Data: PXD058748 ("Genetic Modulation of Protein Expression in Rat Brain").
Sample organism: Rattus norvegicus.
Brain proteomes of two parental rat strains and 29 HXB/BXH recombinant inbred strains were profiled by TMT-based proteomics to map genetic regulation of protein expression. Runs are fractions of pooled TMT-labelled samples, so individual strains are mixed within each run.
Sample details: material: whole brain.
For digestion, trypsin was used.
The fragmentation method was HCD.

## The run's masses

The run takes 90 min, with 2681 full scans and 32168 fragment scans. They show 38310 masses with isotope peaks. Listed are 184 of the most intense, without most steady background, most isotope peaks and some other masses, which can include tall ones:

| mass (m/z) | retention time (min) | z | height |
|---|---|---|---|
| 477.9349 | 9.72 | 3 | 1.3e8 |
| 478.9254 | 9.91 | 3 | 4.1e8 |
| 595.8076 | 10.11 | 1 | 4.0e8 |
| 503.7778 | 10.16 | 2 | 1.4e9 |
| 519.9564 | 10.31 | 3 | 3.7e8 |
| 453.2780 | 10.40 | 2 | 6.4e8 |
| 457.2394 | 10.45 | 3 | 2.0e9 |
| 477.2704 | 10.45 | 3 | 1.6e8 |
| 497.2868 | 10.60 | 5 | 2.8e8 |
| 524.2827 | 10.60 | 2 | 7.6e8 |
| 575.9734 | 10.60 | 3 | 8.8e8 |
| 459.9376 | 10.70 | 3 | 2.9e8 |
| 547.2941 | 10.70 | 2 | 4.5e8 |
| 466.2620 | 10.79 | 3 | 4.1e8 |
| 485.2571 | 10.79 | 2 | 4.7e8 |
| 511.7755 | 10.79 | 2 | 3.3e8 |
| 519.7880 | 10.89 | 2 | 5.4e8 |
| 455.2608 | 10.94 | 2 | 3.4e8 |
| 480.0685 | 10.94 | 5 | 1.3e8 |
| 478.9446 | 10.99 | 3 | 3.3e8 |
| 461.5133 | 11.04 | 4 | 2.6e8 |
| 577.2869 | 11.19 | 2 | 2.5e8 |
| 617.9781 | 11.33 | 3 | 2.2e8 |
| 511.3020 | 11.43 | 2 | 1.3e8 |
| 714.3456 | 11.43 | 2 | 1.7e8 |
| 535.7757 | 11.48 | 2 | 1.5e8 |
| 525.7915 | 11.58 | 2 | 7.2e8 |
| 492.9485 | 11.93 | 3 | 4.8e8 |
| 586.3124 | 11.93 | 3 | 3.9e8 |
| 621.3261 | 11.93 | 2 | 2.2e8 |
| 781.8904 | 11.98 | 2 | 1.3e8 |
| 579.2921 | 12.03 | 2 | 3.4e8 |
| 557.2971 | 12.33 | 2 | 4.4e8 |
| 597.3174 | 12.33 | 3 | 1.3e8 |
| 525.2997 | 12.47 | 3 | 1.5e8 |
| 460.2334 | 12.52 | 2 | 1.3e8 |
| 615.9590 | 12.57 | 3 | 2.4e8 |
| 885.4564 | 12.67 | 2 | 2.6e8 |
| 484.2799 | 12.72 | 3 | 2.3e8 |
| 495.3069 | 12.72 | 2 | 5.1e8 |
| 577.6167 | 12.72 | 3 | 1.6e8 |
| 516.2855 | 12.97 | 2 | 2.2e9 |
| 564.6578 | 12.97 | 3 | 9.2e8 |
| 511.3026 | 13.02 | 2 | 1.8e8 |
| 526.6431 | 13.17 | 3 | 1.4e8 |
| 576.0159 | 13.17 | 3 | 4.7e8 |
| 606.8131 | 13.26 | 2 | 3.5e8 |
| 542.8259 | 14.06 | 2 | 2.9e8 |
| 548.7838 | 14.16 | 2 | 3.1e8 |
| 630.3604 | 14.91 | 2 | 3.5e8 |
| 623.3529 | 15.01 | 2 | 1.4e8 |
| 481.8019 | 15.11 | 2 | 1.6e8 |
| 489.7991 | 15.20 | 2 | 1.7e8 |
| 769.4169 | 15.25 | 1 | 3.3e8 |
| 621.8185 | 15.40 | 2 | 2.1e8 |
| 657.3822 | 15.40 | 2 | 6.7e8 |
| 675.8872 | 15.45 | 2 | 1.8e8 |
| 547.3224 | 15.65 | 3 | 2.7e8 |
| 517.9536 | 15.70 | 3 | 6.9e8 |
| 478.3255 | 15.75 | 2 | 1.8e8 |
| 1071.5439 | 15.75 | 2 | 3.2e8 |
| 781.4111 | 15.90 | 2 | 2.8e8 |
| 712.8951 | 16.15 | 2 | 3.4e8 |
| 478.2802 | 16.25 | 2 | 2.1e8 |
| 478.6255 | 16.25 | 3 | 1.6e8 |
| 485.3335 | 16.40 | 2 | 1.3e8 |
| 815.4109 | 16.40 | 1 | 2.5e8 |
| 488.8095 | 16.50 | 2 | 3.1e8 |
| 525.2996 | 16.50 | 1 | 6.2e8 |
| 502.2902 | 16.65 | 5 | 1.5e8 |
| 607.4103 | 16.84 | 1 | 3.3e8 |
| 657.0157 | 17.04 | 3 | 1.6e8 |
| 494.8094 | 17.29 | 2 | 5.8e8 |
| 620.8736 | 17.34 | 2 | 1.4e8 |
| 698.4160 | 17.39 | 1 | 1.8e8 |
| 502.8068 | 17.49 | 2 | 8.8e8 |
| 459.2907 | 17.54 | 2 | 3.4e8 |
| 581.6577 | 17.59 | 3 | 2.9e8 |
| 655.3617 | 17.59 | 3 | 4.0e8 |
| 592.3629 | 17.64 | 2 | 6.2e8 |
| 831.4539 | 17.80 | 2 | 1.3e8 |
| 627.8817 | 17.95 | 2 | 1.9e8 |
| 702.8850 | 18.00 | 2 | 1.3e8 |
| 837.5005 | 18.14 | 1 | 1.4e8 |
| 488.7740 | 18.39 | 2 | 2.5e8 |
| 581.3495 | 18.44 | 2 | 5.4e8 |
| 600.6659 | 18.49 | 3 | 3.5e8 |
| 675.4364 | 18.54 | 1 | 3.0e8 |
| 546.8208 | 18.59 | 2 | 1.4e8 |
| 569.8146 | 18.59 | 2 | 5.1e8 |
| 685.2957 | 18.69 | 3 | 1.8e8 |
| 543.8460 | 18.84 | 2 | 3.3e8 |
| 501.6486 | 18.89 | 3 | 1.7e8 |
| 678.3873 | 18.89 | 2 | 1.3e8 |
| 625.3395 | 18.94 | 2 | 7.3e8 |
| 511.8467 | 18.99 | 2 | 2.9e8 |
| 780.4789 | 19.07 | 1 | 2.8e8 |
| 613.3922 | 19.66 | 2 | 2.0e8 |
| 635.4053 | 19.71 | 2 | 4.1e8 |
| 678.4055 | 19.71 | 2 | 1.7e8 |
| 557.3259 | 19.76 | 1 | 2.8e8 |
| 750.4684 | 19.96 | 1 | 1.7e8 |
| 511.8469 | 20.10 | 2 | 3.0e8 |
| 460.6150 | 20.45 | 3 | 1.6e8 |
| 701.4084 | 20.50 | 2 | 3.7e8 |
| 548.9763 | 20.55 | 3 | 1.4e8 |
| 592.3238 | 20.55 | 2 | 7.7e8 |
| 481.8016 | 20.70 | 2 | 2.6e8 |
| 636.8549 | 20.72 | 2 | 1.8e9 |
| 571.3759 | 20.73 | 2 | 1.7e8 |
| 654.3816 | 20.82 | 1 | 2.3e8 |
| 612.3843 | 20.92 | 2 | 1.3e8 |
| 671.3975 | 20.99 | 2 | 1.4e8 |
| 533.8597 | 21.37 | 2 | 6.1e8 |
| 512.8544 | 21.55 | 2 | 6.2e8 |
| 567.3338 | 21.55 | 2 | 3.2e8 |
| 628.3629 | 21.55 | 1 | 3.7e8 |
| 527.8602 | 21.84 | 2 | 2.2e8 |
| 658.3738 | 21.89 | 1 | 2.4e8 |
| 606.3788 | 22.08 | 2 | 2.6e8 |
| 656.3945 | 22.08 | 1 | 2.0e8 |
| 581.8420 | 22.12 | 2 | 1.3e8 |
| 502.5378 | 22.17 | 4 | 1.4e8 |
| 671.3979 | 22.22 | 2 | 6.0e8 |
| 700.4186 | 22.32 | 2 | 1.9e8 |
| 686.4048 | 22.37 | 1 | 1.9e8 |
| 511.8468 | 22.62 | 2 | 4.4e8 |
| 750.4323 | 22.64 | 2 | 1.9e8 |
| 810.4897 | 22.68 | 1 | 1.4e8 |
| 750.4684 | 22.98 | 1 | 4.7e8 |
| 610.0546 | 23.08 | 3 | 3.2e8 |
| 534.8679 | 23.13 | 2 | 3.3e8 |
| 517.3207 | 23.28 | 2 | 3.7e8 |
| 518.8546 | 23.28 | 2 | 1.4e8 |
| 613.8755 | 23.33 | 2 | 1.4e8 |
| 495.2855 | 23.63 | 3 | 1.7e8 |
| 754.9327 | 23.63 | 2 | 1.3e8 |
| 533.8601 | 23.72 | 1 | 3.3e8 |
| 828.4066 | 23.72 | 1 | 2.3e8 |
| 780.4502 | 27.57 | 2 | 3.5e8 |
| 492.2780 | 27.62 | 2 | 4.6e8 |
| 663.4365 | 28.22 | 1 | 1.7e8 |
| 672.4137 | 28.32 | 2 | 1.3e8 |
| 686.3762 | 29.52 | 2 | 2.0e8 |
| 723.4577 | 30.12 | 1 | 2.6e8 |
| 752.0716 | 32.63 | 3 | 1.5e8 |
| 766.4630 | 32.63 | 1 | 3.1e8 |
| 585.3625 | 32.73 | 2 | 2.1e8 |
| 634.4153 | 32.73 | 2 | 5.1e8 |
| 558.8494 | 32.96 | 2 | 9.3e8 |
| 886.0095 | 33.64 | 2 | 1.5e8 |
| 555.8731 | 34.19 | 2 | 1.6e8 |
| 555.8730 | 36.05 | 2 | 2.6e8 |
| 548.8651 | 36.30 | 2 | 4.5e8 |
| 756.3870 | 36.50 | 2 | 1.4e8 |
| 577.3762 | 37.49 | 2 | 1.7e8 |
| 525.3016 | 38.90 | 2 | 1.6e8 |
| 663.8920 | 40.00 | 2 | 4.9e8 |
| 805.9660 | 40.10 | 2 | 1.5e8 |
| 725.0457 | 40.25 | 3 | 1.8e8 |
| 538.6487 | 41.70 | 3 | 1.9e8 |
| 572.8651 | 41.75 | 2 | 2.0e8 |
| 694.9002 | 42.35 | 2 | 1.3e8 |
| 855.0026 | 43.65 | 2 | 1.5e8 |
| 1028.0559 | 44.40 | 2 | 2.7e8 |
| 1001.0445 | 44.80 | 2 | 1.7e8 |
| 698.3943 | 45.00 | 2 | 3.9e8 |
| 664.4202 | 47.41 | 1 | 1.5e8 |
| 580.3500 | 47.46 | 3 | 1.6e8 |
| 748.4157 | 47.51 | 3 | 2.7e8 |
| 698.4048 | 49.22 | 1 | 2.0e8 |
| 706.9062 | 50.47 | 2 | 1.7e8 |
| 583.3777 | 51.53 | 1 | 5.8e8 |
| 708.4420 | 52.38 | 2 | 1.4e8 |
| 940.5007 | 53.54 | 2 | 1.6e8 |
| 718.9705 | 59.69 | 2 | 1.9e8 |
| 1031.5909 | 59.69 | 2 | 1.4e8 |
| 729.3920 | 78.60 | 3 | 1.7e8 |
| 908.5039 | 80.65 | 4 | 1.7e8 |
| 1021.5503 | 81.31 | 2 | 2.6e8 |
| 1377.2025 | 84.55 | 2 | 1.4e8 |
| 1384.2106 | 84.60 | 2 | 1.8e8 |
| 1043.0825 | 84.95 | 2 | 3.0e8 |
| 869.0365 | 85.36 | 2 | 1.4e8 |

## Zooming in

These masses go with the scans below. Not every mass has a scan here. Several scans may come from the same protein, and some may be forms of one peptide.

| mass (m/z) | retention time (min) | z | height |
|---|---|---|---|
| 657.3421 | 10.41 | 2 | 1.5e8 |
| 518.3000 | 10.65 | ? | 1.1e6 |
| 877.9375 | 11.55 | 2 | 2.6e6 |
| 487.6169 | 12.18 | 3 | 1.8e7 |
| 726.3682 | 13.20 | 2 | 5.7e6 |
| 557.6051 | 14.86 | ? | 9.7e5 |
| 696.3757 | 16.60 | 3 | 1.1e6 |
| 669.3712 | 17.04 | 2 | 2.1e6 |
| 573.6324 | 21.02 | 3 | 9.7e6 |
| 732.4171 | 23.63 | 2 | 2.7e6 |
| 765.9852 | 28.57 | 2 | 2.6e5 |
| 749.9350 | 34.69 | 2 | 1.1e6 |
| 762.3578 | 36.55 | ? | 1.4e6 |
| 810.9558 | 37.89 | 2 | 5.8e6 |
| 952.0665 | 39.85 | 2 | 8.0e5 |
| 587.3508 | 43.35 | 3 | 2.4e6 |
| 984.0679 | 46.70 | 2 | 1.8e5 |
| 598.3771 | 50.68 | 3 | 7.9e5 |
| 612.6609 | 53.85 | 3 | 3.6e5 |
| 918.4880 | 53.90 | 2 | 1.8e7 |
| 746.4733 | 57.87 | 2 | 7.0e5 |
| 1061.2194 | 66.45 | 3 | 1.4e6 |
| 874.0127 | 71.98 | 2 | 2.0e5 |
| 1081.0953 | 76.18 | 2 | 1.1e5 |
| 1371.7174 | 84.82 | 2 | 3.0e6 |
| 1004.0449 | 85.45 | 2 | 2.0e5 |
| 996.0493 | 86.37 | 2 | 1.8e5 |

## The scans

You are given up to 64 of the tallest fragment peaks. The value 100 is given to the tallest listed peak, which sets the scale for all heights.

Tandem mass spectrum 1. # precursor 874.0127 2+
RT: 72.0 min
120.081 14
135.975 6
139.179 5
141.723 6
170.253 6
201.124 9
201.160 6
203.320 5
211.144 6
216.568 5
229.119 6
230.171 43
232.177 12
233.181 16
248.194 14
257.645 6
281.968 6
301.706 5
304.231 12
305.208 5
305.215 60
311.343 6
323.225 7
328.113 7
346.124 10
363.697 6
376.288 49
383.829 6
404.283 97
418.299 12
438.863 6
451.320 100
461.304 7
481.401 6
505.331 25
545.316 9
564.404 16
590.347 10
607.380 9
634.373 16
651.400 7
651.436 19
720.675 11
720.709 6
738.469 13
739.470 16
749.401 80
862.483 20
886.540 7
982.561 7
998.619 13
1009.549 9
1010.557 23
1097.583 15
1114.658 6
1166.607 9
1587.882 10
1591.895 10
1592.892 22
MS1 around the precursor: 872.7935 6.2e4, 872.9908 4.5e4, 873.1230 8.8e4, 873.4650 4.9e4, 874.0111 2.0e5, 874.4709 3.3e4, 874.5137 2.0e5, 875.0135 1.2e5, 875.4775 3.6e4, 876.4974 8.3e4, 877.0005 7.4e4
Interpreted peaks: y(1) = 451.320, b(1) = 404.283, b(4) = 749.401, intact tag = 305.215, a(1) = 376.288, b(2) = 505.331, b(5) = 862.483, y(3) = 651.436, y(2) = 564.404, b(3) = 634.373, immonium F = 120.081, y(4) = 738.469, y(6) = 998.619, int. TED = 346.124, b(6) = 1009.549, int. SL = 201.124, int. TED-H2O = 328.113, int. DL = 229.119
Ranking:
* [TMTpro]-VTEDLFSSLK[TMTpro]: 99%

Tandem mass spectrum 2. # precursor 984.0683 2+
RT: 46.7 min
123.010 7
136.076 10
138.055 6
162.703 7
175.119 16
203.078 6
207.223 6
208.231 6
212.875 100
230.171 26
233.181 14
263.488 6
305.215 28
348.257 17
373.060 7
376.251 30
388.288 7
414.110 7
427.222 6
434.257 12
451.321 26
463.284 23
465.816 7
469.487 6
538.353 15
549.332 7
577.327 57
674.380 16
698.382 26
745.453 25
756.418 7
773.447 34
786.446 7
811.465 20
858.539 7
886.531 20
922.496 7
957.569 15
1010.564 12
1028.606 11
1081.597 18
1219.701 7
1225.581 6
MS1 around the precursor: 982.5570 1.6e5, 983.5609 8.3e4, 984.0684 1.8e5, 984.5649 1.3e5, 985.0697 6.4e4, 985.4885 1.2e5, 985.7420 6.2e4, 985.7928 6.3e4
Interpreted peaks: b(3) = 577.327, b(5) = 773.447, b(1) = 376.251, intact tag = 305.215, y(1) = 451.321, y(3) = 698.382, a(5) = 745.453, b(2) = 463.284, y(4) = 811.465, b(6) = 886.531, y(7) = 1081.597, a(1) = 348.257, b(4) = 674.380, y(2) = 538.353, b(7) = 957.569, y(6) = 1010.564, b(8) = 1028.606, a(6) = 858.539, b(5)-NH3 = 756.418, a(3) = 549.332, y(5)-NH3 = 922.496
Ranking:
* [TMTpro]-ASNPVIAAQLC[Carbamidomethyl]SK[TMTpro]: 99%

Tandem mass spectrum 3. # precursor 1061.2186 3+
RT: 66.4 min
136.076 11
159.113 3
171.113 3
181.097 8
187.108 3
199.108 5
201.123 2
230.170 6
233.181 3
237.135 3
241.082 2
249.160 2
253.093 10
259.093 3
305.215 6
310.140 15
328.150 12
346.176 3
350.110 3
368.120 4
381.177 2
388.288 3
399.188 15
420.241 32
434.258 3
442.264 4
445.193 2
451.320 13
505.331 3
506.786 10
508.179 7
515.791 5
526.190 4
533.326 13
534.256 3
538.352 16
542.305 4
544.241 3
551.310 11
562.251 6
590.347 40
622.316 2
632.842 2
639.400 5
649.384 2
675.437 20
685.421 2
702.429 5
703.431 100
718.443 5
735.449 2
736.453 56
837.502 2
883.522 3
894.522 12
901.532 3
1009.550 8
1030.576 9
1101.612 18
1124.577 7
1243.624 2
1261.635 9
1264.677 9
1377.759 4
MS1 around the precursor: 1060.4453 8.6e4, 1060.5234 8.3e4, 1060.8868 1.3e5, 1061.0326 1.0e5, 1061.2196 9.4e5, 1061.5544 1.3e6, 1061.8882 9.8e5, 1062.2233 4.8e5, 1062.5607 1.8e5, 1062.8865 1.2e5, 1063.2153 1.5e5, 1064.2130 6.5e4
Interpreted peaks: b(4) = 703.431, y(4) = 736.453, b(3) = 590.347, b(1) = 420.241, a(4) = 675.437, b(8) = 1101.612, y(2) = 538.352, int. PTEA = 399.188, int. PTE-H2O = 310.140, y(1) = 451.320, b(2) = 533.326, int. PTE = 328.150, y(6) = 894.522, immonium Y = 136.076, int. HD = 253.093, b(9) = 1264.677, b(7) = 1030.576, y(9) = 1261.635, int. PT-H2O = 181.097, y(7) = 1009.550, y(8) = 1124.577, intact tag = 305.215, int. PTEAY = 562.251, int. PT = 199.108, y(4)-H2O = 718.443, y(3) = 639.400, int. HDD = 368.120, b(10) = 1377.759, b(6)-H2O = 883.522, b(6) = 901.532, int. SV-CO = 159.113, int. LG = 171.113, int. VH = 237.135, int. EE = 259.093, a(2) = 505.331, int. SV = 187.108, y(5) = 837.502, int. IS = 201.123, int. SVEE = 445.193, y(9)-H2O²⁺ = 622.316, y(9)-H2O = 1243.624, int. EE-H2O = 241.082, b(4)-H2O = 685.421
Ranking:
* [TMTpro]-DLGLPTEAYISVEEVHDDGTPTSK[TMTpro]: 99%

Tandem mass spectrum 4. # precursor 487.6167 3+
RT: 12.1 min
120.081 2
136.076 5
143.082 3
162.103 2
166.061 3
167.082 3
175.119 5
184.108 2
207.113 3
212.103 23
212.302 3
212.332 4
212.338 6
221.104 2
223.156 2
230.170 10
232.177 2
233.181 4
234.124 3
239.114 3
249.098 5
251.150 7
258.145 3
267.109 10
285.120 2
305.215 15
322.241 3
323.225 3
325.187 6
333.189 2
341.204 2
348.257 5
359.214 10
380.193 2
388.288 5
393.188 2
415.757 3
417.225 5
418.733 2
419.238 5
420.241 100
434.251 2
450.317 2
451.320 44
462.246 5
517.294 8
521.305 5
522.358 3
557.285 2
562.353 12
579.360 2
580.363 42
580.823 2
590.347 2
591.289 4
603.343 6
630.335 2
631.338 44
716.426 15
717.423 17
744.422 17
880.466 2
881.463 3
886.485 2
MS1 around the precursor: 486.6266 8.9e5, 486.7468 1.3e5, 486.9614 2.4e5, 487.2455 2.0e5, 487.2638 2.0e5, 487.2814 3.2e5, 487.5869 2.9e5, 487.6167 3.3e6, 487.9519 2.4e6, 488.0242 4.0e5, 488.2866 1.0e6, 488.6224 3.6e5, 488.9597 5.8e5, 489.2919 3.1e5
Interpreted peaks: b(1) = 420.241, y(1) = 451.320, b(3) = 631.338, y(2) = 580.363, int. PN = 212.103, y(3) = 717.423, b(4) = 744.422, intact tag = 305.215, a(4) = 716.426, y(2)-H2O = 562.353, y(3)²⁺ = 359.214, int. HE = 267.109, b(2) = 517.294, int. LH = 251.150, a(3) = 603.343, int. PNL = 325.187, int. HE-H2O = 249.098, y(6)²⁺ = 521.305, int. PNLH = 462.246, int. PNLHE = 591.289, int. HE-CO = 239.114, y(4)²⁺ = 415.757, int. LH-CO = 223.156, int. PN-CO = 184.108, int. LHE = 380.193
Ranking:
* [TMTpro]-DPNLHEK[TMTpro]: 99%

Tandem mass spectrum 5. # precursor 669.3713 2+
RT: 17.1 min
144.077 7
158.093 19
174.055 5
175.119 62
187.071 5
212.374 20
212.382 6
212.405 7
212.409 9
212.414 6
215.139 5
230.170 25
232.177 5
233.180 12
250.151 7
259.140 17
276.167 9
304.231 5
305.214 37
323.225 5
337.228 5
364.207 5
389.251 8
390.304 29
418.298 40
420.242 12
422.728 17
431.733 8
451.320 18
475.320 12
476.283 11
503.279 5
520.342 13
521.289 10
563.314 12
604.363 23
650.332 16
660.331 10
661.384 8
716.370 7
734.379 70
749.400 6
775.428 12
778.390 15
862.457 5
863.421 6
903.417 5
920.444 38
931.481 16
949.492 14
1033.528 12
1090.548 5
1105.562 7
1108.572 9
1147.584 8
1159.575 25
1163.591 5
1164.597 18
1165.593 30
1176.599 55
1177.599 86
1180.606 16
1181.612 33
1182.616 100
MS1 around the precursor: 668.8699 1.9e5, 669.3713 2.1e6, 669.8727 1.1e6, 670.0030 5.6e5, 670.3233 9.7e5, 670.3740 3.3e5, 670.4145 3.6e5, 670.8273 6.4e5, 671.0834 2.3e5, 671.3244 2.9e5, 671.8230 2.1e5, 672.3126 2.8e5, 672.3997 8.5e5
Interpreted peaks: y(7) = 734.379, y(1) = 175.119, b(1) = 418.298, y(9) = 920.444, intact tag = 305.214, a(1) = 390.304, b(3) = 604.363, y(1)-NH3 = 158.093, y(2)-NH3 = 259.140, b(7)-H2O = 931.481, b(7) = 949.492, b(2) = 475.320, b(5) = 775.428, y(5) = 563.314, y(4) = 476.283, y(6)-NH3 = 660.331, y(2) = 276.167, b(4) = 661.384, y(3) = 389.251, y(7)-H2O = 716.370, y(8) = 863.421, y(9)-NH3 = 903.417, b(6) = 862.457
Ranking:
* [TMTpro]-LGEGNSSITR: 99%

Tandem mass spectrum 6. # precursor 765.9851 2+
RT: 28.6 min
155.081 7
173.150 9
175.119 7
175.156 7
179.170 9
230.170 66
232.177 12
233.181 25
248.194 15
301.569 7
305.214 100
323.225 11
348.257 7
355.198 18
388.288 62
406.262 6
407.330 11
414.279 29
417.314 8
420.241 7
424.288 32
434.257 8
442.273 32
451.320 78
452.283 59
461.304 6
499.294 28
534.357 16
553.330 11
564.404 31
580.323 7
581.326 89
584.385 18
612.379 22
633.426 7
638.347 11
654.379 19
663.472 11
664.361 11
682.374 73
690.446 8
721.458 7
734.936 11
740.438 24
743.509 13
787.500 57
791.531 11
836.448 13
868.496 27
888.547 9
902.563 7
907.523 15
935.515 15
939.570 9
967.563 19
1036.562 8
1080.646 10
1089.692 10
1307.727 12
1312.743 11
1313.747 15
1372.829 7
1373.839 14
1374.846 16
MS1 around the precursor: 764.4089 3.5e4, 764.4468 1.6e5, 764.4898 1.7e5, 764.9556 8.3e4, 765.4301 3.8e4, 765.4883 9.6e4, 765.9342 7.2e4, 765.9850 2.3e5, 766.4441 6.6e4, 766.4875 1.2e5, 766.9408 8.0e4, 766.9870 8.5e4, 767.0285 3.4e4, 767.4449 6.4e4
Interpreted peaks: intact tag = 305.214, y(1) = 451.320, b(1) = 442.273, y(2) = 564.404, a(1) = 414.279, b(2) = 499.294, b(5) = 868.496, b(4) = 740.438, b(3) = 612.379, b(6) = 967.563, a(3) = 584.385, y(3) = 663.472, y(4) = 791.531, y(7) = 1089.692, b(7) = 1080.646, a(6) = 939.570, y(5)-NH3 = 902.563
Ranking:
* [TMTpro]-HGIQQVLK[TMTpro]: 99%

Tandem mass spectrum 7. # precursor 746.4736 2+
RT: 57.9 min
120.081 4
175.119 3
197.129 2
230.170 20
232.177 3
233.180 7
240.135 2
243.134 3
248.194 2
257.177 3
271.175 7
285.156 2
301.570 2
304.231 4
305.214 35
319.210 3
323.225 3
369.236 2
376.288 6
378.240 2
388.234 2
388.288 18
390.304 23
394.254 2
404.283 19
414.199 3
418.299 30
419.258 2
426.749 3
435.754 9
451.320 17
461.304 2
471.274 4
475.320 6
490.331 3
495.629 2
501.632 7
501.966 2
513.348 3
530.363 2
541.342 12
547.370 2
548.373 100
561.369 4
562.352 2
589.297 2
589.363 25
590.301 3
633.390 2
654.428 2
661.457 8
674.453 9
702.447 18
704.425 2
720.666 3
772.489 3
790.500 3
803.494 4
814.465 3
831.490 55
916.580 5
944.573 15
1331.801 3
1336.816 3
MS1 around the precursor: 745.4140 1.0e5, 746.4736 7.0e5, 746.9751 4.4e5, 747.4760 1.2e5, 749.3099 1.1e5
Interpreted peaks: y(2) = 548.373, b(5) = 831.490, intact tag = 305.214, b(1) = 418.299, b(3) = 589.363, a(1) = 390.304, b(4) = 702.447, y(1) = 451.320, b(6) = 944.573, a(4) = 674.453, y(3) = 661.457, b(2) = 475.320, a(6) = 916.580, a(5) = 803.494, a(3) = 561.369, b(5)-NH3 = 814.465, int. IE = 243.134, y(4)-H2O = 772.489, y(4) = 790.500, int. GNIE = 414.199, int. GNI = 285.156, y(2)-H2O = 530.363
Ranking:
* [TMTpro]-IGNIEIPK[TMTpro]: 99%

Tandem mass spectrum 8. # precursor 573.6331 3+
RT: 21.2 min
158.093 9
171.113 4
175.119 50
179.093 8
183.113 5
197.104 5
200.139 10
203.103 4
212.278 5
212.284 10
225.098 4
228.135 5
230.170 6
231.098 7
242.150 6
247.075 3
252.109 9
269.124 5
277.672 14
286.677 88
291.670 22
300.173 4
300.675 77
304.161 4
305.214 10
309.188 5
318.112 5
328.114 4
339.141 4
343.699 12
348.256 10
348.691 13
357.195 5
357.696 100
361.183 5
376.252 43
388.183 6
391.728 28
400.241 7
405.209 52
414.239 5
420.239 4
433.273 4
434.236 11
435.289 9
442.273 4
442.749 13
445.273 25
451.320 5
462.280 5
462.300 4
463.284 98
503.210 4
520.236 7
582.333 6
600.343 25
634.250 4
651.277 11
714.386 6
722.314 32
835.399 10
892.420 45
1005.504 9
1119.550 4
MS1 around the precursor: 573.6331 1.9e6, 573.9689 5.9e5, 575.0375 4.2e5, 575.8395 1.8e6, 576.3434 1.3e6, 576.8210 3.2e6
Interpreted peaks: b(4)²⁺ = 357.696, b(2) = 463.284, b(3)²⁺ = 300.675, y(3) = 405.209, y(1) = 175.119, y(8) = 892.420, b(1) = 376.252, y(6) = 722.314, b(2)-H2O = 445.273, b(3) = 600.343, b(3)-H2O²⁺ = 291.670, b(6)²⁺ = 442.749, b(4)-H2O²⁺ = 348.691, b(6)-NH3²⁺ = 434.236, y(5) = 651.277, a(1) = 348.256, int. NI-CO = 200.139, intact tag = 305.214, y(7) = 835.399, a(2) = 435.289, y(1)-NH3 = 158.093, y(4)-NH3²⁺ = 252.109, y(9) = 1005.504, y(4) = 520.236, int. TE = 231.098, y(3)-NH3 = 388.183, b(3)-H2O = 582.333, int. GIA = 242.150, b(4) = 714.386, int. SH-CO = 197.104, b(5)²⁺ = 414.239, int. NI = 228.135, int. AMD = 318.112, y(2) = 304.161, y(4)-NH3 = 503.210, int. SH = 225.098, int. TE-CO = 203.103, int. SHN = 339.141, int. IG = 171.113, y(10) = 1119.550, y(5)-NH3 = 634.250, int. MD = 247.075
Ranking:
* [TMTpro]-ASHNIGIAMDTER: 99%

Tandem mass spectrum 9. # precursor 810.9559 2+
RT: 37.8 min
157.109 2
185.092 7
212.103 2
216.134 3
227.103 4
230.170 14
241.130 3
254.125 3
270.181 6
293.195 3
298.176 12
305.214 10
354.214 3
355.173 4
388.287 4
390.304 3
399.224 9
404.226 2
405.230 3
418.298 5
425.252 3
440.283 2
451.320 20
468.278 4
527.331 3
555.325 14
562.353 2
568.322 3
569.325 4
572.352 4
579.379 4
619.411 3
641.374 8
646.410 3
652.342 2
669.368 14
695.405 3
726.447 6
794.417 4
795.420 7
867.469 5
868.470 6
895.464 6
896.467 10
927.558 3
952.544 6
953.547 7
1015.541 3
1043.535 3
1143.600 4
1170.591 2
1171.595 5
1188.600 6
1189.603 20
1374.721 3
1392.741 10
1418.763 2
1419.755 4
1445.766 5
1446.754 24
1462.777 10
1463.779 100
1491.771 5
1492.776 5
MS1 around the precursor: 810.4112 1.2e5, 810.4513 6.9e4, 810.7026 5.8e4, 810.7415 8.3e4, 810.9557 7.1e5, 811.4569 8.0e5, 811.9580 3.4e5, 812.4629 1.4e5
Interpreted peaks: y(1) = 451.320, b(6) = 669.368, b(5) = 555.325, b(3) = 298.176, intact tag = 305.214, b(4) = 399.224, a(6) = 641.374, y(5) M+1 = 953.547, b(2) = 185.092, y(3) = 726.447, b(8) = 895.464, y(5) = 952.544, a(3) = 270.181, a(8) = 867.469, y(2) = 579.379, a(5) = 527.331, y(2)-NH3 = 562.353, b(6)-NH3 = 652.342, b(10) = 1170.591
Ranking:
* [Acetyl]-AALTRNPEFQK[TMTpro]: 99%

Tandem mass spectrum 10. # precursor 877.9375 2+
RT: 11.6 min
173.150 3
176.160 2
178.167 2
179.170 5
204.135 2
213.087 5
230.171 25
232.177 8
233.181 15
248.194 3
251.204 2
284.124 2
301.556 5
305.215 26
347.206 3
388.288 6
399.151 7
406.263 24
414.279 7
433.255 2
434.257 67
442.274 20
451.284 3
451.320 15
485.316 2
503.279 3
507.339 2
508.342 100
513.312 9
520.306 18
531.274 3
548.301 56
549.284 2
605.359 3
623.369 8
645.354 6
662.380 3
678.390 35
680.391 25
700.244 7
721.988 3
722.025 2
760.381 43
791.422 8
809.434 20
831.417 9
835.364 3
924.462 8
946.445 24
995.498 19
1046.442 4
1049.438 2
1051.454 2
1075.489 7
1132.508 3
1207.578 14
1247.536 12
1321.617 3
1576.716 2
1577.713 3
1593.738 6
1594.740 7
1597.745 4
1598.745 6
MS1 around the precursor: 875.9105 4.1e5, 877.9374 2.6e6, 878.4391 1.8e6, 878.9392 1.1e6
Interpreted peaks: y(2) = 508.342, b(1) = 434.257, b(2) = 548.301, b(4) = 760.381, intact tag = 305.215, y(4) = 680.391, a(1) = 406.263, b(6) = 946.445, y(5) = 809.434, y(7) = 995.498, a(2) = 520.306, y(1) = 451.320, y(9) = 1207.578, b(9) = 1247.536, b(5) = 831.417, y(5)-H2O = 791.422, y(3) = 623.369, y(6) = 924.462, int. PDAD = 399.151, b(7) = 1075.489, b(3) = 645.354, int. PD = 213.087, b(2)-NH3 = 531.274, y(4)-H2O = 662.380, y(3)-H2O = 605.359, y(10) = 1321.617, b(8) = 1132.508, int. PDA = 284.124
Ranking:
* [TMTpro]-ENPDADEGDGK[TMTpro]: 99%

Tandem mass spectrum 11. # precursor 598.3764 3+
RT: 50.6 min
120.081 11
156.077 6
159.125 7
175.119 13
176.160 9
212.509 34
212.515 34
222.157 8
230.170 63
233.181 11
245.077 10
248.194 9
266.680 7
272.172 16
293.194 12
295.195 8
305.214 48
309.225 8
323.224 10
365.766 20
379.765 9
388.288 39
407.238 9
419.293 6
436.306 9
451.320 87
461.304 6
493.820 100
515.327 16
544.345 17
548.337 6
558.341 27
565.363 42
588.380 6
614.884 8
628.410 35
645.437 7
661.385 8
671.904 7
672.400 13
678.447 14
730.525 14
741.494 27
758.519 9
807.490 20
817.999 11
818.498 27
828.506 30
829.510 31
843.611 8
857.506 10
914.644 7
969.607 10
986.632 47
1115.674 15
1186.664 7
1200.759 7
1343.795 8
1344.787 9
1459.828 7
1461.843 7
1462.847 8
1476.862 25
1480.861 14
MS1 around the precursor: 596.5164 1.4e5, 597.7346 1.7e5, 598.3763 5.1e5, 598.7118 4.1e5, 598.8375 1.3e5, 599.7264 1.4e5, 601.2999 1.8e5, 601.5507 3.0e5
Interpreted peaks: b(6)²⁺ = 493.820, y(1) = 451.320, intact tag = 305.214, b(6) = 986.632, y(2) = 565.363, b(3)-NH3 = 628.410, b(7)²⁺ = 558.341, b(4)-NH3 = 741.494, y(4) = 807.490, b(2)-NH3 = 515.327, b(7) = 1115.674, a(4) = 730.525, y(3) = 678.447, b(3)²⁺ = 323.224, int. DE = 245.077, b(6)-NH3 = 969.607, b(4)²⁺ = 379.765, b(4) = 758.519, b(5)²⁺ = 436.306, b(8)²⁺ = 614.884, b(2)²⁺ = 266.680, b(9)²⁺ = 671.904, b(3) = 645.437, y(2)-NH3 = 548.337
Ranking:
* [TMTpro]-RALLIDELNK[TMTpro]: 99%

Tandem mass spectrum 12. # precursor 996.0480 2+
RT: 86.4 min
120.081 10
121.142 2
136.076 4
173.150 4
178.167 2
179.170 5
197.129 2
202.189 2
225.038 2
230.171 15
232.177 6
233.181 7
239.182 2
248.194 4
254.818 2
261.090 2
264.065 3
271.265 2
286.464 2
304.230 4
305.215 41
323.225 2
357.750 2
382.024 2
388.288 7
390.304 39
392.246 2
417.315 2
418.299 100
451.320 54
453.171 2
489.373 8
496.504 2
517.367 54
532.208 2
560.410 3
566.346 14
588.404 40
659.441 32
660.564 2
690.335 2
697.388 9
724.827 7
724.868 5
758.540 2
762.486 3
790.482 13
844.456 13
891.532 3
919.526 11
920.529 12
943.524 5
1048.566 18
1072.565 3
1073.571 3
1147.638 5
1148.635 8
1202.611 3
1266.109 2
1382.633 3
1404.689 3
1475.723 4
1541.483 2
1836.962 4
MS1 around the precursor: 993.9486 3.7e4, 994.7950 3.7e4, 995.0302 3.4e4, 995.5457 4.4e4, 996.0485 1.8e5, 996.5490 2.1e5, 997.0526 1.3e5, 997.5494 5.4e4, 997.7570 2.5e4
Interpreted peaks: b(1) = 418.299, b(2) = 517.367, y(1) = 451.320, intact tag = 305.215, b(3) = 588.404, a(1) = 390.304, b(4) = 659.441, b(7) = 1048.566, y(2) = 566.346, b(5) = 790.482, y(4) = 844.456, b(6) M+1 = 920.529, b(6) = 919.526, immonium F = 120.081, y(3) = 697.388, a(2) = 489.373, y(5) = 943.524, b(8) = 1147.638, a(5) = 762.486, a(3) = 560.410, y(6) M+1 = 1073.571, y(6) = 1072.565, a(6) = 891.532, int. ME = 261.090
Ranking:
* [TMTpro]-LVAAMEEVFMDK[TMTpro]: 99%

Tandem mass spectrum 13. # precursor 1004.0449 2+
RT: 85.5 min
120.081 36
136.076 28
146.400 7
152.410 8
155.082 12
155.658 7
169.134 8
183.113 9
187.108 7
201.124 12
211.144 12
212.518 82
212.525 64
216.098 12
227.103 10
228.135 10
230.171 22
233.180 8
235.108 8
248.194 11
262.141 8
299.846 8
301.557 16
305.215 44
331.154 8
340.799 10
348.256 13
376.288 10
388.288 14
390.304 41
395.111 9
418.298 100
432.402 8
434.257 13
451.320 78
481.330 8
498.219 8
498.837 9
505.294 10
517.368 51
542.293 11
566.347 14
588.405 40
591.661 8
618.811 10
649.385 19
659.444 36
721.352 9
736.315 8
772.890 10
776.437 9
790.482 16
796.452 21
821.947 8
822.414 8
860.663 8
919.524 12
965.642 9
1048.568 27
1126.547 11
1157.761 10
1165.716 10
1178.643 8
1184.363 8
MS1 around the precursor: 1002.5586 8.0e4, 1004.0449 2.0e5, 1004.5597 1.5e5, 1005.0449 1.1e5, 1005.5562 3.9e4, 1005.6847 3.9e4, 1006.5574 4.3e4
Relative to scan 12, this peptide measures about 15.99 Da heavier. The peaks in common include that scan's b(2), b(3), b(4), b(5), b(6), b(7), y(1) and y(2).
Interpreted peaks: b(1) = 418.298, y(1) = 451.320, b(2) = 517.368, intact tag = 305.215, a(1) = 390.304, b(3) = 588.405, immonium F = 120.081, b(4) = 659.444, b(7) = 1048.568, y(4)-CH4SO = 796.452, y(3)-CH4SO = 649.385, b(5) = 790.482, y(2) = 566.347, b(6) = 919.524
Ranking:
* [TMTpro]-LVAAMEEVFM[Oxidation]DK[TMTpro]: 99%

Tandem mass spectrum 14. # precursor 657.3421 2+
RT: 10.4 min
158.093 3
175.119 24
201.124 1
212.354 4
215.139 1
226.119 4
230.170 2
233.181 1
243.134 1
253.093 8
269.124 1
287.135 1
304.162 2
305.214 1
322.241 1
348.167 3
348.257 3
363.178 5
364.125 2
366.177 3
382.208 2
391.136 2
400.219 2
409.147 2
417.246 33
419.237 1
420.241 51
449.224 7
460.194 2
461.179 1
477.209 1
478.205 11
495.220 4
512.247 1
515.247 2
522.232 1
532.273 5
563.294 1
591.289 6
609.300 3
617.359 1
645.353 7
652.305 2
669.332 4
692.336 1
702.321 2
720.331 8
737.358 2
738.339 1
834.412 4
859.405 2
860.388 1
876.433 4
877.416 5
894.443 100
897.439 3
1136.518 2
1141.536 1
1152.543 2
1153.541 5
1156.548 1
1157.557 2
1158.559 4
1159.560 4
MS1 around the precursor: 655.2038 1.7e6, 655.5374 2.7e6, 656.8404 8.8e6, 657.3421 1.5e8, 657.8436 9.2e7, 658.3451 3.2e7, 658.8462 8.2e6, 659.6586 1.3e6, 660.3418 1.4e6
Interpreted peaks: y(7) = 894.443, b(1) = 420.241, y(3) = 417.246, y(1) = 175.119, int. PQHD = 478.205, int. PQHDLE = 720.331, int. HD = 253.093, b(5)²⁺ = 449.224, b(3) = 645.353, int. PQHDL = 591.289, y(7)-NH3 = 877.416, y(4) = 532.273, int. PQH = 363.178, int. HDLE = 495.220, int. PQ = 226.119, y(7)-H2O = 876.433, y(5) = 669.332, int. HDL = 366.177, y(1)-NH3 = 158.093, b(5) = 897.439, y(2) = 304.162, y(5)-NH3 = 652.305, y(4)-NH3 = 515.247, y(3)-NH3 = 400.219, a(3) = 617.359, intact tag = 305.214, int. LE-CO = 215.139, int. LE = 243.134, y(2)-NH3 = 287.135
Ranking:
* [TMTpro]-DPQHDLER: 99%

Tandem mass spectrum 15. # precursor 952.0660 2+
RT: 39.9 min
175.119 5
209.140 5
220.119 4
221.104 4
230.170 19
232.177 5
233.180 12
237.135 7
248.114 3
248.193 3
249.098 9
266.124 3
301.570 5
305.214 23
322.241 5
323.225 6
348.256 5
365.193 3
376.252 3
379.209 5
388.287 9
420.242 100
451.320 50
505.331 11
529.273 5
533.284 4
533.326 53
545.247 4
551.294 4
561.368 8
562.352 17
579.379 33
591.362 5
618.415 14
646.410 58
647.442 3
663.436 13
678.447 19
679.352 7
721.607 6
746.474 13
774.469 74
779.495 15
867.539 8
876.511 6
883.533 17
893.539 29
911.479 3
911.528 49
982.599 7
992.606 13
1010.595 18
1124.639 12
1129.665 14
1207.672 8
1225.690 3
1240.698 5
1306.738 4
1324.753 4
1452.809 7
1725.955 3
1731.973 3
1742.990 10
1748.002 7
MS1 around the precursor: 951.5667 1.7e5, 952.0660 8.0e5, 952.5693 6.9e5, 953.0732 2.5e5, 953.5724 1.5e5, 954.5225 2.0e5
Interpreted peaks: b(1) = 420.242, b(4) = 774.469, b(3) = 646.410, b(2) = 533.326, y(1) = 451.320, b(5) = 911.528, y(2) = 579.379, y(5) = 893.539, intact tag = 305.214, y(3) = 678.447, b(6) = 1010.595, y(2)-NH3 = 562.352, a(5) = 883.533, y(4) = 779.495, a(3) = 618.415, y(7) = 1129.665, a(4) = 746.474, y(6) = 992.606, b(7) = 1124.639, a(2) = 505.331, b(8)-H2O = 1207.672, y(2)-H2O = 561.368, b(10) = 1452.809, int. HV = 237.135, a(6) = 982.599, y(5)-NH3 = 876.511, int. LQH = 379.209, int. HV-CO = 209.140, y(8)-NH3 = 1240.698, b(9)-H2O = 1306.738, b(9) = 1324.753, int. QHV = 365.193, int. QH = 266.124, b(8) = 1225.690
Ranking:
* [TMTpro]-DLLQHVNTVQK[TMTpro]: 99%

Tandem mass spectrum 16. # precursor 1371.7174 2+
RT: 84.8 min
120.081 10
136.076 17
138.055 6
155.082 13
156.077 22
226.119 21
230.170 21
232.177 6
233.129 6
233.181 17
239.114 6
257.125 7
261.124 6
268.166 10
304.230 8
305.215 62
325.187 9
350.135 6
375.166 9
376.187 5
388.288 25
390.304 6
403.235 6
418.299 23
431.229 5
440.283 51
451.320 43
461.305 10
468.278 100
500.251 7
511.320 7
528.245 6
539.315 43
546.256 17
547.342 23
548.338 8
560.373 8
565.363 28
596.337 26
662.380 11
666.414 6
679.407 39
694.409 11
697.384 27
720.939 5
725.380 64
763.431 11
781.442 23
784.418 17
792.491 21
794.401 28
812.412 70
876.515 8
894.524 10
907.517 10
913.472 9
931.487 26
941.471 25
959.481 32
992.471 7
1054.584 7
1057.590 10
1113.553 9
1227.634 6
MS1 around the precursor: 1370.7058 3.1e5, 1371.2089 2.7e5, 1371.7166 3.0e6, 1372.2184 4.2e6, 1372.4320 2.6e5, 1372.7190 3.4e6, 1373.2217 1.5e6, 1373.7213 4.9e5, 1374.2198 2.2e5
Interpreted peaks: b(1) = 468.278, b(5) = 812.412, b(4) = 725.380, intact tag = 305.215, a(1) = 440.283, b(2) = 539.315, y(1) = 451.320, y(3) = 679.407, b(6) = 959.481, b(5)-H2O = 794.401, y(2) = 565.363, a(4) = 697.384, b(3) = 596.337, a(6) = 931.487, b(6)-H2O = 941.471, y(4) = 792.491, int. PGIYD = 546.256, immonium Y = 136.076, a(5) = 784.418, int. PG = 155.082, y(3)-NH3 = 662.380, y(5) = 907.517, immonium F = 120.081, int. PGI = 268.166, b(8) = 1113.553, y(2)-NH3 = 548.338, y(6) = 1054.584, a(2) = 511.320, int. YDA = 350.135, int. LFD = 376.187, int. PGIY = 431.229
Ranking:
* [TMTpro]-YAGESFPGIYDALFDINNK[TMTpro]: 99%

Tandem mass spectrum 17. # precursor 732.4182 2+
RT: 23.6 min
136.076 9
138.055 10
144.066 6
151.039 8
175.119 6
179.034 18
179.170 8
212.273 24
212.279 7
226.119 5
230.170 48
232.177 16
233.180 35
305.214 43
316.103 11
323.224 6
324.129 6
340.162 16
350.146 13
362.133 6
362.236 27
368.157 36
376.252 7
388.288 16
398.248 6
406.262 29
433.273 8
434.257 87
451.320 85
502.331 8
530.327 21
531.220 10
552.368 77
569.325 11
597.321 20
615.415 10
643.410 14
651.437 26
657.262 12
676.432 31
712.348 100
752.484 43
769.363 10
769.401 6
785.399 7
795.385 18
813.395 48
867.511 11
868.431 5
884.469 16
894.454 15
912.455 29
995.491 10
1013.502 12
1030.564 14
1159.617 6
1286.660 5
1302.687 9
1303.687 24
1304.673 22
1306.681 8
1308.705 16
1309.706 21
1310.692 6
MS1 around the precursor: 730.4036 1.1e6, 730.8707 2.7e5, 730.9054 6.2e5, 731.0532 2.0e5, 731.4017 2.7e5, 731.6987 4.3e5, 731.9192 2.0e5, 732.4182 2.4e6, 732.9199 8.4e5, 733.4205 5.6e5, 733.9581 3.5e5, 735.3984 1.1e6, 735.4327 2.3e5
Interpreted peaks: b(3) = 712.348, b(1) = 434.257, y(1) = 451.320, b(4) = 813.395, intact tag = 305.214, y(4) = 752.484, a(1) = 406.262, y(3) = 651.437, b(2) = 597.321, b(4)-H2O = 795.385, b(6) = 1013.502, a(2) = 569.325, y(5) = 867.511, immonium Y = 136.076, a(4) = 785.399
Ranking:
* [TMTpro]-EYDTISK[TMTpro]: 75%

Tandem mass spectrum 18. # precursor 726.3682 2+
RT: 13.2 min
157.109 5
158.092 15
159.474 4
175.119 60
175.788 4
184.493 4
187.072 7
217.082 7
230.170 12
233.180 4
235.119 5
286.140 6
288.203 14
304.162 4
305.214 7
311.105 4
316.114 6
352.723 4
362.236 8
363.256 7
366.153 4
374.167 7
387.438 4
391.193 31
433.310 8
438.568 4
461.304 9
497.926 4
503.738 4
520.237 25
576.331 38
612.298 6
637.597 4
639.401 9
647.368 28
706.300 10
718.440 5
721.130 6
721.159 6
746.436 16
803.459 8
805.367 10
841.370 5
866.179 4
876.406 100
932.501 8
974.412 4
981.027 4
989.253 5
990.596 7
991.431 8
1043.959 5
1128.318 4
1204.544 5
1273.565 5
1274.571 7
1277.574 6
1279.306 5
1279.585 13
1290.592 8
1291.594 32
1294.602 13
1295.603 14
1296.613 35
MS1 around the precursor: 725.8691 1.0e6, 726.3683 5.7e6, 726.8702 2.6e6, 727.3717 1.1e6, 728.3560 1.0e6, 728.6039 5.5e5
Interpreted peaks: y(8) = 876.406, y(1) = 175.119, b(3) = 576.331, y(3) = 391.193, b(4) = 647.368, y(4) = 520.237, b(5) = 746.436, y(1)-NH3 = 158.092, y(6) = 706.300, y(7) = 805.367, b(2) = 461.304, a(2) = 433.310, b(1) = 362.236, b(6) = 803.459, y(9) = 991.431, b(7) = 932.501, intact tag = 305.214, int. ES = 217.082, y(3)-NH3 = 374.167, int. DA = 187.072, int. VDA = 286.140, int. GEE = 316.114, a(5) = 718.440, y(1)-H2O = 157.109, y(2) = 304.162, y(9)-NH3 = 974.412
Ranking:
* [TMTpro]-GVDAVGEESER: 99%

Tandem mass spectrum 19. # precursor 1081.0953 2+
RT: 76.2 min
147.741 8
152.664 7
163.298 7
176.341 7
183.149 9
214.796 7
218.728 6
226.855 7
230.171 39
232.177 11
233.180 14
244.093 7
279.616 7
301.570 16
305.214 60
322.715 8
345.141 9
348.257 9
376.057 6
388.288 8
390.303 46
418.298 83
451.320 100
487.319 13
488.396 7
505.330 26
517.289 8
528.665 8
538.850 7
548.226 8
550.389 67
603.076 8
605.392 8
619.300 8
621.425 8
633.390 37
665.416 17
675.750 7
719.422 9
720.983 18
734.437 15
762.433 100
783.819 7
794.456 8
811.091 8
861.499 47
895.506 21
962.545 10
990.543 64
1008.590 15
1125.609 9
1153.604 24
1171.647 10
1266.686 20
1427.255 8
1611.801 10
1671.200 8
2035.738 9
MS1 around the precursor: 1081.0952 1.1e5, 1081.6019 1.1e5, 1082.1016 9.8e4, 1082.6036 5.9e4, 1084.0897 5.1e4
Interpreted peaks: b(4) = 762.433, y(1) = 451.320, b(1) = 418.298, y(2) = 550.389, b(6) = 990.543, intact tag = 305.214, b(5) = 861.499, a(1) = 390.303, b(3) = 633.390, b(2) = 505.330, b(7) = 1153.604, y(5) = 895.506, b(8) = 1266.686, y(3) = 665.416, a(4) = 734.437, y(6) = 1008.590, b(2)-H2O = 487.319, y(7) = 1171.647, a(6) = 962.545, b(11) = 1611.801, int. SQE = 345.141, a(7) = 1125.609, y(4) = 794.456, a(3) = 605.392
Ranking:
* [TMTpro]-LSQEVEYLTEDVK[TMTpro]: 99%

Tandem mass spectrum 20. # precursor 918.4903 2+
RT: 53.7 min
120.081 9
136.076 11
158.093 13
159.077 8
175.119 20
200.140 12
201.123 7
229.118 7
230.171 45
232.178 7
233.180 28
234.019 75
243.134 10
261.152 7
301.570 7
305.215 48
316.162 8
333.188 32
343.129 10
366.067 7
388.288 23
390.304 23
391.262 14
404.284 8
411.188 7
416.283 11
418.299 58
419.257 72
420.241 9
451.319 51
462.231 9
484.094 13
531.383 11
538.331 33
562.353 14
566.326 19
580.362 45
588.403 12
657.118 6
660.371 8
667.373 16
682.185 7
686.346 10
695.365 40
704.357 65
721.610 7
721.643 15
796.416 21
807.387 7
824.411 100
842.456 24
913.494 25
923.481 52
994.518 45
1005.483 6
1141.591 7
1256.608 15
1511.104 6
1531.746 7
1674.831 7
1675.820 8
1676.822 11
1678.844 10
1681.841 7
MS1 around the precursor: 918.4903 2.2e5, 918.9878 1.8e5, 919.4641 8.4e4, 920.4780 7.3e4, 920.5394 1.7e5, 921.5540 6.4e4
Interpreted peaks: b(4) = 824.411, b(1) = 419.257, b(5) = 923.481, y(1) = 451.319, intact tag = 305.215, b(6) = 994.518, y(2) = 580.362, b(3) = 695.365, a(2) = 538.331, y(5) = 913.494, y(4) = 842.456, a(4) = 796.416, b(2) = 566.326, a(3) = 667.373, b(8) = 1256.608, y(2)-H2O = 562.353, a(1) = 391.262, immonium F = 120.081, b(7) = 1141.591, b(4)-NH3 = 807.387, int. EV-CO = 201.123, int. EV = 229.118
Ranking:
* [TMTpro]-NFEEVAFDEK[TMTpro]: 99%

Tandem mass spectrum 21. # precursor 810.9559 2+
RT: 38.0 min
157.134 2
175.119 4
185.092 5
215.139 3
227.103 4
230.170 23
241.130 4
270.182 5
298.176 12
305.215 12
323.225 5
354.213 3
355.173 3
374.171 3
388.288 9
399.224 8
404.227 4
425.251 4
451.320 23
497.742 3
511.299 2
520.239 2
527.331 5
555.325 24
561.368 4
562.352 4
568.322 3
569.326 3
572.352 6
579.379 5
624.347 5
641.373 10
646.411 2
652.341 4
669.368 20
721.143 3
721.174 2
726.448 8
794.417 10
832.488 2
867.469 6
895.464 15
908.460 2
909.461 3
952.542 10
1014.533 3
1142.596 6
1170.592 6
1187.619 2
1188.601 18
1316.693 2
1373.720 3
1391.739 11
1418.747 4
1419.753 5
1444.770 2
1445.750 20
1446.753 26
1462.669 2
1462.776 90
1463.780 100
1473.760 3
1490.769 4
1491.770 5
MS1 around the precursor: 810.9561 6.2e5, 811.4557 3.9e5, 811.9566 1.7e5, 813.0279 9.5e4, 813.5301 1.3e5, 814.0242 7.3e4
The same precursor as scan 9 and at about the same time. Recurring here: scan 9's b(5), b(6), b(8), b(10), y(1), y(2), y(3) and y(5).
Interpreted peaks: b(5) = 555.325, y(1) = 451.320, b(6) = 669.368, b(8) = 895.464, intact tag = 305.215, b(3) = 298.176, a(6) = 641.373, y(5) = 952.542, b(4) = 399.224, y(3) = 726.448, a(10) = 1142.596, a(8) = 867.469, b(10) = 1170.592, a(3) = 270.182, y(2) = 579.379, a(5) = 527.331, b(2) = 185.092, y(2)-NH3 = 562.352, y(2)-H2O = 561.368, b(6)-NH3 = 652.341, int. PEF = 374.171
Ranking:
* [Acetyl]-AALTRNPEFQK[TMTpro]: 99%

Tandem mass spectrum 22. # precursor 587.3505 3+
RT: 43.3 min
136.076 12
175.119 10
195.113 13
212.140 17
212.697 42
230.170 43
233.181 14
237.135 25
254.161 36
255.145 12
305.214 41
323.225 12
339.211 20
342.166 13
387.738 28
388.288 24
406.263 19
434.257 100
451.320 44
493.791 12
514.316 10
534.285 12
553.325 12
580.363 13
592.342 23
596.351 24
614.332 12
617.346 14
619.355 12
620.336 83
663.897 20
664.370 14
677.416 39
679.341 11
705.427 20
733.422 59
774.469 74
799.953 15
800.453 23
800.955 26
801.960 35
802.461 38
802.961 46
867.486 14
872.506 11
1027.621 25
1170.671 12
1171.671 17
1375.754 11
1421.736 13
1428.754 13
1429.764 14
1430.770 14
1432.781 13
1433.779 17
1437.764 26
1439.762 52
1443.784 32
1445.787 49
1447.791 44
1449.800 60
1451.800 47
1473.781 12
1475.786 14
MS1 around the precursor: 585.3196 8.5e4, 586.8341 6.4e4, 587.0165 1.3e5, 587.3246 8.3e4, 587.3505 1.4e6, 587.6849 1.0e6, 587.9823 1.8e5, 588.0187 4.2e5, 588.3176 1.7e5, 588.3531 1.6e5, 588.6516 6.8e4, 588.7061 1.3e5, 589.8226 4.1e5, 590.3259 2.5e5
Interpreted peaks: b(1) = 434.257, b(2) = 620.336, y(4) = 774.469, b(3) = 733.422, y(1) = 451.320, intact tag = 305.214, y(3) = 677.416, y(4)²⁺ = 387.738, y(6) = 1027.621, a(2) = 592.342, y(3)²⁺ = 339.211, y(8)²⁺ = 663.897, a(3) = 705.427, a(1) = 406.263, y(2) = 580.363, int. WIPR = 553.325, b(5)²⁺ = 493.791, y(6)²⁺ = 514.316
Ranking:
* [TMTpro]-EWIPRPPEK[TMTpro]: 99%

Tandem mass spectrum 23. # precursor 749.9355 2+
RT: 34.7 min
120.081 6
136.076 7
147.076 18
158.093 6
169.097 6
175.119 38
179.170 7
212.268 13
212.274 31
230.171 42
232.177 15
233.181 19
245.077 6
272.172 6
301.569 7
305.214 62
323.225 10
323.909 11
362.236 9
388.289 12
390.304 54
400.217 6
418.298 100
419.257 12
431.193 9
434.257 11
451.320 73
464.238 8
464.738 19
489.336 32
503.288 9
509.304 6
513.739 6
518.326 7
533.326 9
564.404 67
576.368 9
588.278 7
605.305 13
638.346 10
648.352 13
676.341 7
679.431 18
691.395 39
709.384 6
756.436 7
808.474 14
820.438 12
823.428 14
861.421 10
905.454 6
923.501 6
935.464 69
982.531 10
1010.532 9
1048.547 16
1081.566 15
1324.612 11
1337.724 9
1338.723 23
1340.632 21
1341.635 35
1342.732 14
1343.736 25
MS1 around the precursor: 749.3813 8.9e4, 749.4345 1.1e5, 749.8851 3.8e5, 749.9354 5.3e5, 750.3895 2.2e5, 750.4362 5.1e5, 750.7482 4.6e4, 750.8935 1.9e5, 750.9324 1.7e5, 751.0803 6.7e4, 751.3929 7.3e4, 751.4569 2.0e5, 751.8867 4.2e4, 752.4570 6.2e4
Interpreted peaks: b(1) = 418.298, y(1) = 451.320, b(6) = 935.464, y(2) = 564.404, intact tag = 305.214, a(1) = 390.304, b(4) = 691.395, b(2) = 489.336, y(3) = 679.431, b(7) = 1048.547, y(7) = 1081.566, y(4) = 808.474, b(5) = 820.438, y(6) = 1010.532, b(3) = 576.368, y(5) = 923.501, int. DE = 245.077
Ranking:
* [TMTpro]-IASDEDLK[TMTpro]: 99%
Probably mixed in: [TMTpro]-GFEANAPAFDR [z=2] - y(1) = 175.119, b(2) = 509.304, y(5) = 605.305, b(3) = 638.346, y(6) = 676.341, b(4) = 709.384, b(5) = 823.428, y(8) = 861.421

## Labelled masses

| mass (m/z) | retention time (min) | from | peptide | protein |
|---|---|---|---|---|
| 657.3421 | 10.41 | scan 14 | [TMTpro]-DPQHDLER | Uqcrfs1 |
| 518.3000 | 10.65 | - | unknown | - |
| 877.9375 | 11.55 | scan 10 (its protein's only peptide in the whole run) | [TMTpro]-ENPDADEGDGK[TMTpro] | Sipa1l2 (rests on one peptide) |
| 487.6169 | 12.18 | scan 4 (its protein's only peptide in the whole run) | [TMTpro]-DPNLHEK[TMTpro] | Acot8 (rests on one peptide) |
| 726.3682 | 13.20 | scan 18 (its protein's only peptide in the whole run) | [TMTpro]-GVDAVGEESER | Coq2 (rests on one peptide) |
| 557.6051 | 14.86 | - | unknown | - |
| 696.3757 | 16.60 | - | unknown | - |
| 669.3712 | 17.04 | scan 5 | [TMTpro]-LGEGNSSITR | Snx32 |
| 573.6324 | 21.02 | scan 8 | [TMTpro]-ASHNIGIAMDTER | Dbt |
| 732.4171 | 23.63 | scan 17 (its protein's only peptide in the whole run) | [TMTpro]-EYDTISK[TMTpro] (uncertain) | Cfap44, if the peptide is right (rests on one peptide) |
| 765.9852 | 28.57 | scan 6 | [TMTpro]-HGIQQVLK[TMTpro] | Prkar1b |
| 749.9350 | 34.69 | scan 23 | [TMTpro]-IASDEDLK[TMTpro] | Snx32 |
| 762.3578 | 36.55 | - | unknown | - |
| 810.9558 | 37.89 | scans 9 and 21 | [Acetyl]-AALTRNPEFQK[TMTpro] | Gpi |
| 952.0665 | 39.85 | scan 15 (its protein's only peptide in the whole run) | [TMTpro]-DLLQHVNTVQK[TMTpro] | Mgll (rests on one peptide) |
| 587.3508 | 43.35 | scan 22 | [TMTpro]-EWIPRPPEK[TMTpro] | Pafah1b1 |
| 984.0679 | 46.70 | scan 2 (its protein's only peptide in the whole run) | [TMTpro]-ASNPVIAAQLC[Carbamidomethyl]SK[TMTpro] | Epb41l4b (rests on one peptide) |
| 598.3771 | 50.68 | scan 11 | [TMTpro]-RALLIDELNK[TMTpro] | Anln |
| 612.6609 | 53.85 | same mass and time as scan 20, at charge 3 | [TMTpro]-NFEEVAFDEK[TMTpro] | P4hb |
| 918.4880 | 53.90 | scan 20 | [TMTpro]-NFEEVAFDEK[TMTpro] | P4hb |
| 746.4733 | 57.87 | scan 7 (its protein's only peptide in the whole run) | [TMTpro]-IGNIEIPK[TMTpro] | Guf1 (rests on one peptide) |
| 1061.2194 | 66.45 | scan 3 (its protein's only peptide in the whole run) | [TMTpro]-DLGLPTEAYISVEEVHDDGTPTSK[TMTpro] | Psmd7 (rests on one peptide) |
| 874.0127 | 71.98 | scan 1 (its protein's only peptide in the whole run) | [TMTpro]-VTEDLFSSLK[TMTpro] | Nckap1l (rests on one peptide) |
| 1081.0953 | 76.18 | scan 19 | [TMTpro]-LSQEVEYLTEDVK[TMTpro] | Tpr |
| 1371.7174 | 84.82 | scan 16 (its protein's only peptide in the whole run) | [TMTpro]-YAGESFPGIYDALFDINNK[TMTpro] | Folh1 (rests on one peptide) |
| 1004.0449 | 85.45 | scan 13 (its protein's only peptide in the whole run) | [TMTpro]-LVAAMEEVFM[Oxidation]DK[TMTpro] | Vcpip1 (rests on one peptide) |
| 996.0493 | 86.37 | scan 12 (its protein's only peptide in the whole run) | [TMTpro]-LVAAMEEVFMDK[TMTpro] | Vcpip1 (rests on one peptide) |

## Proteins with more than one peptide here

- Scans 5 and 23: 2 peptides of Sorting nexin (Snx32, F1LU14). These scans cover residues 112-121 and 289-296 of its 411 residues.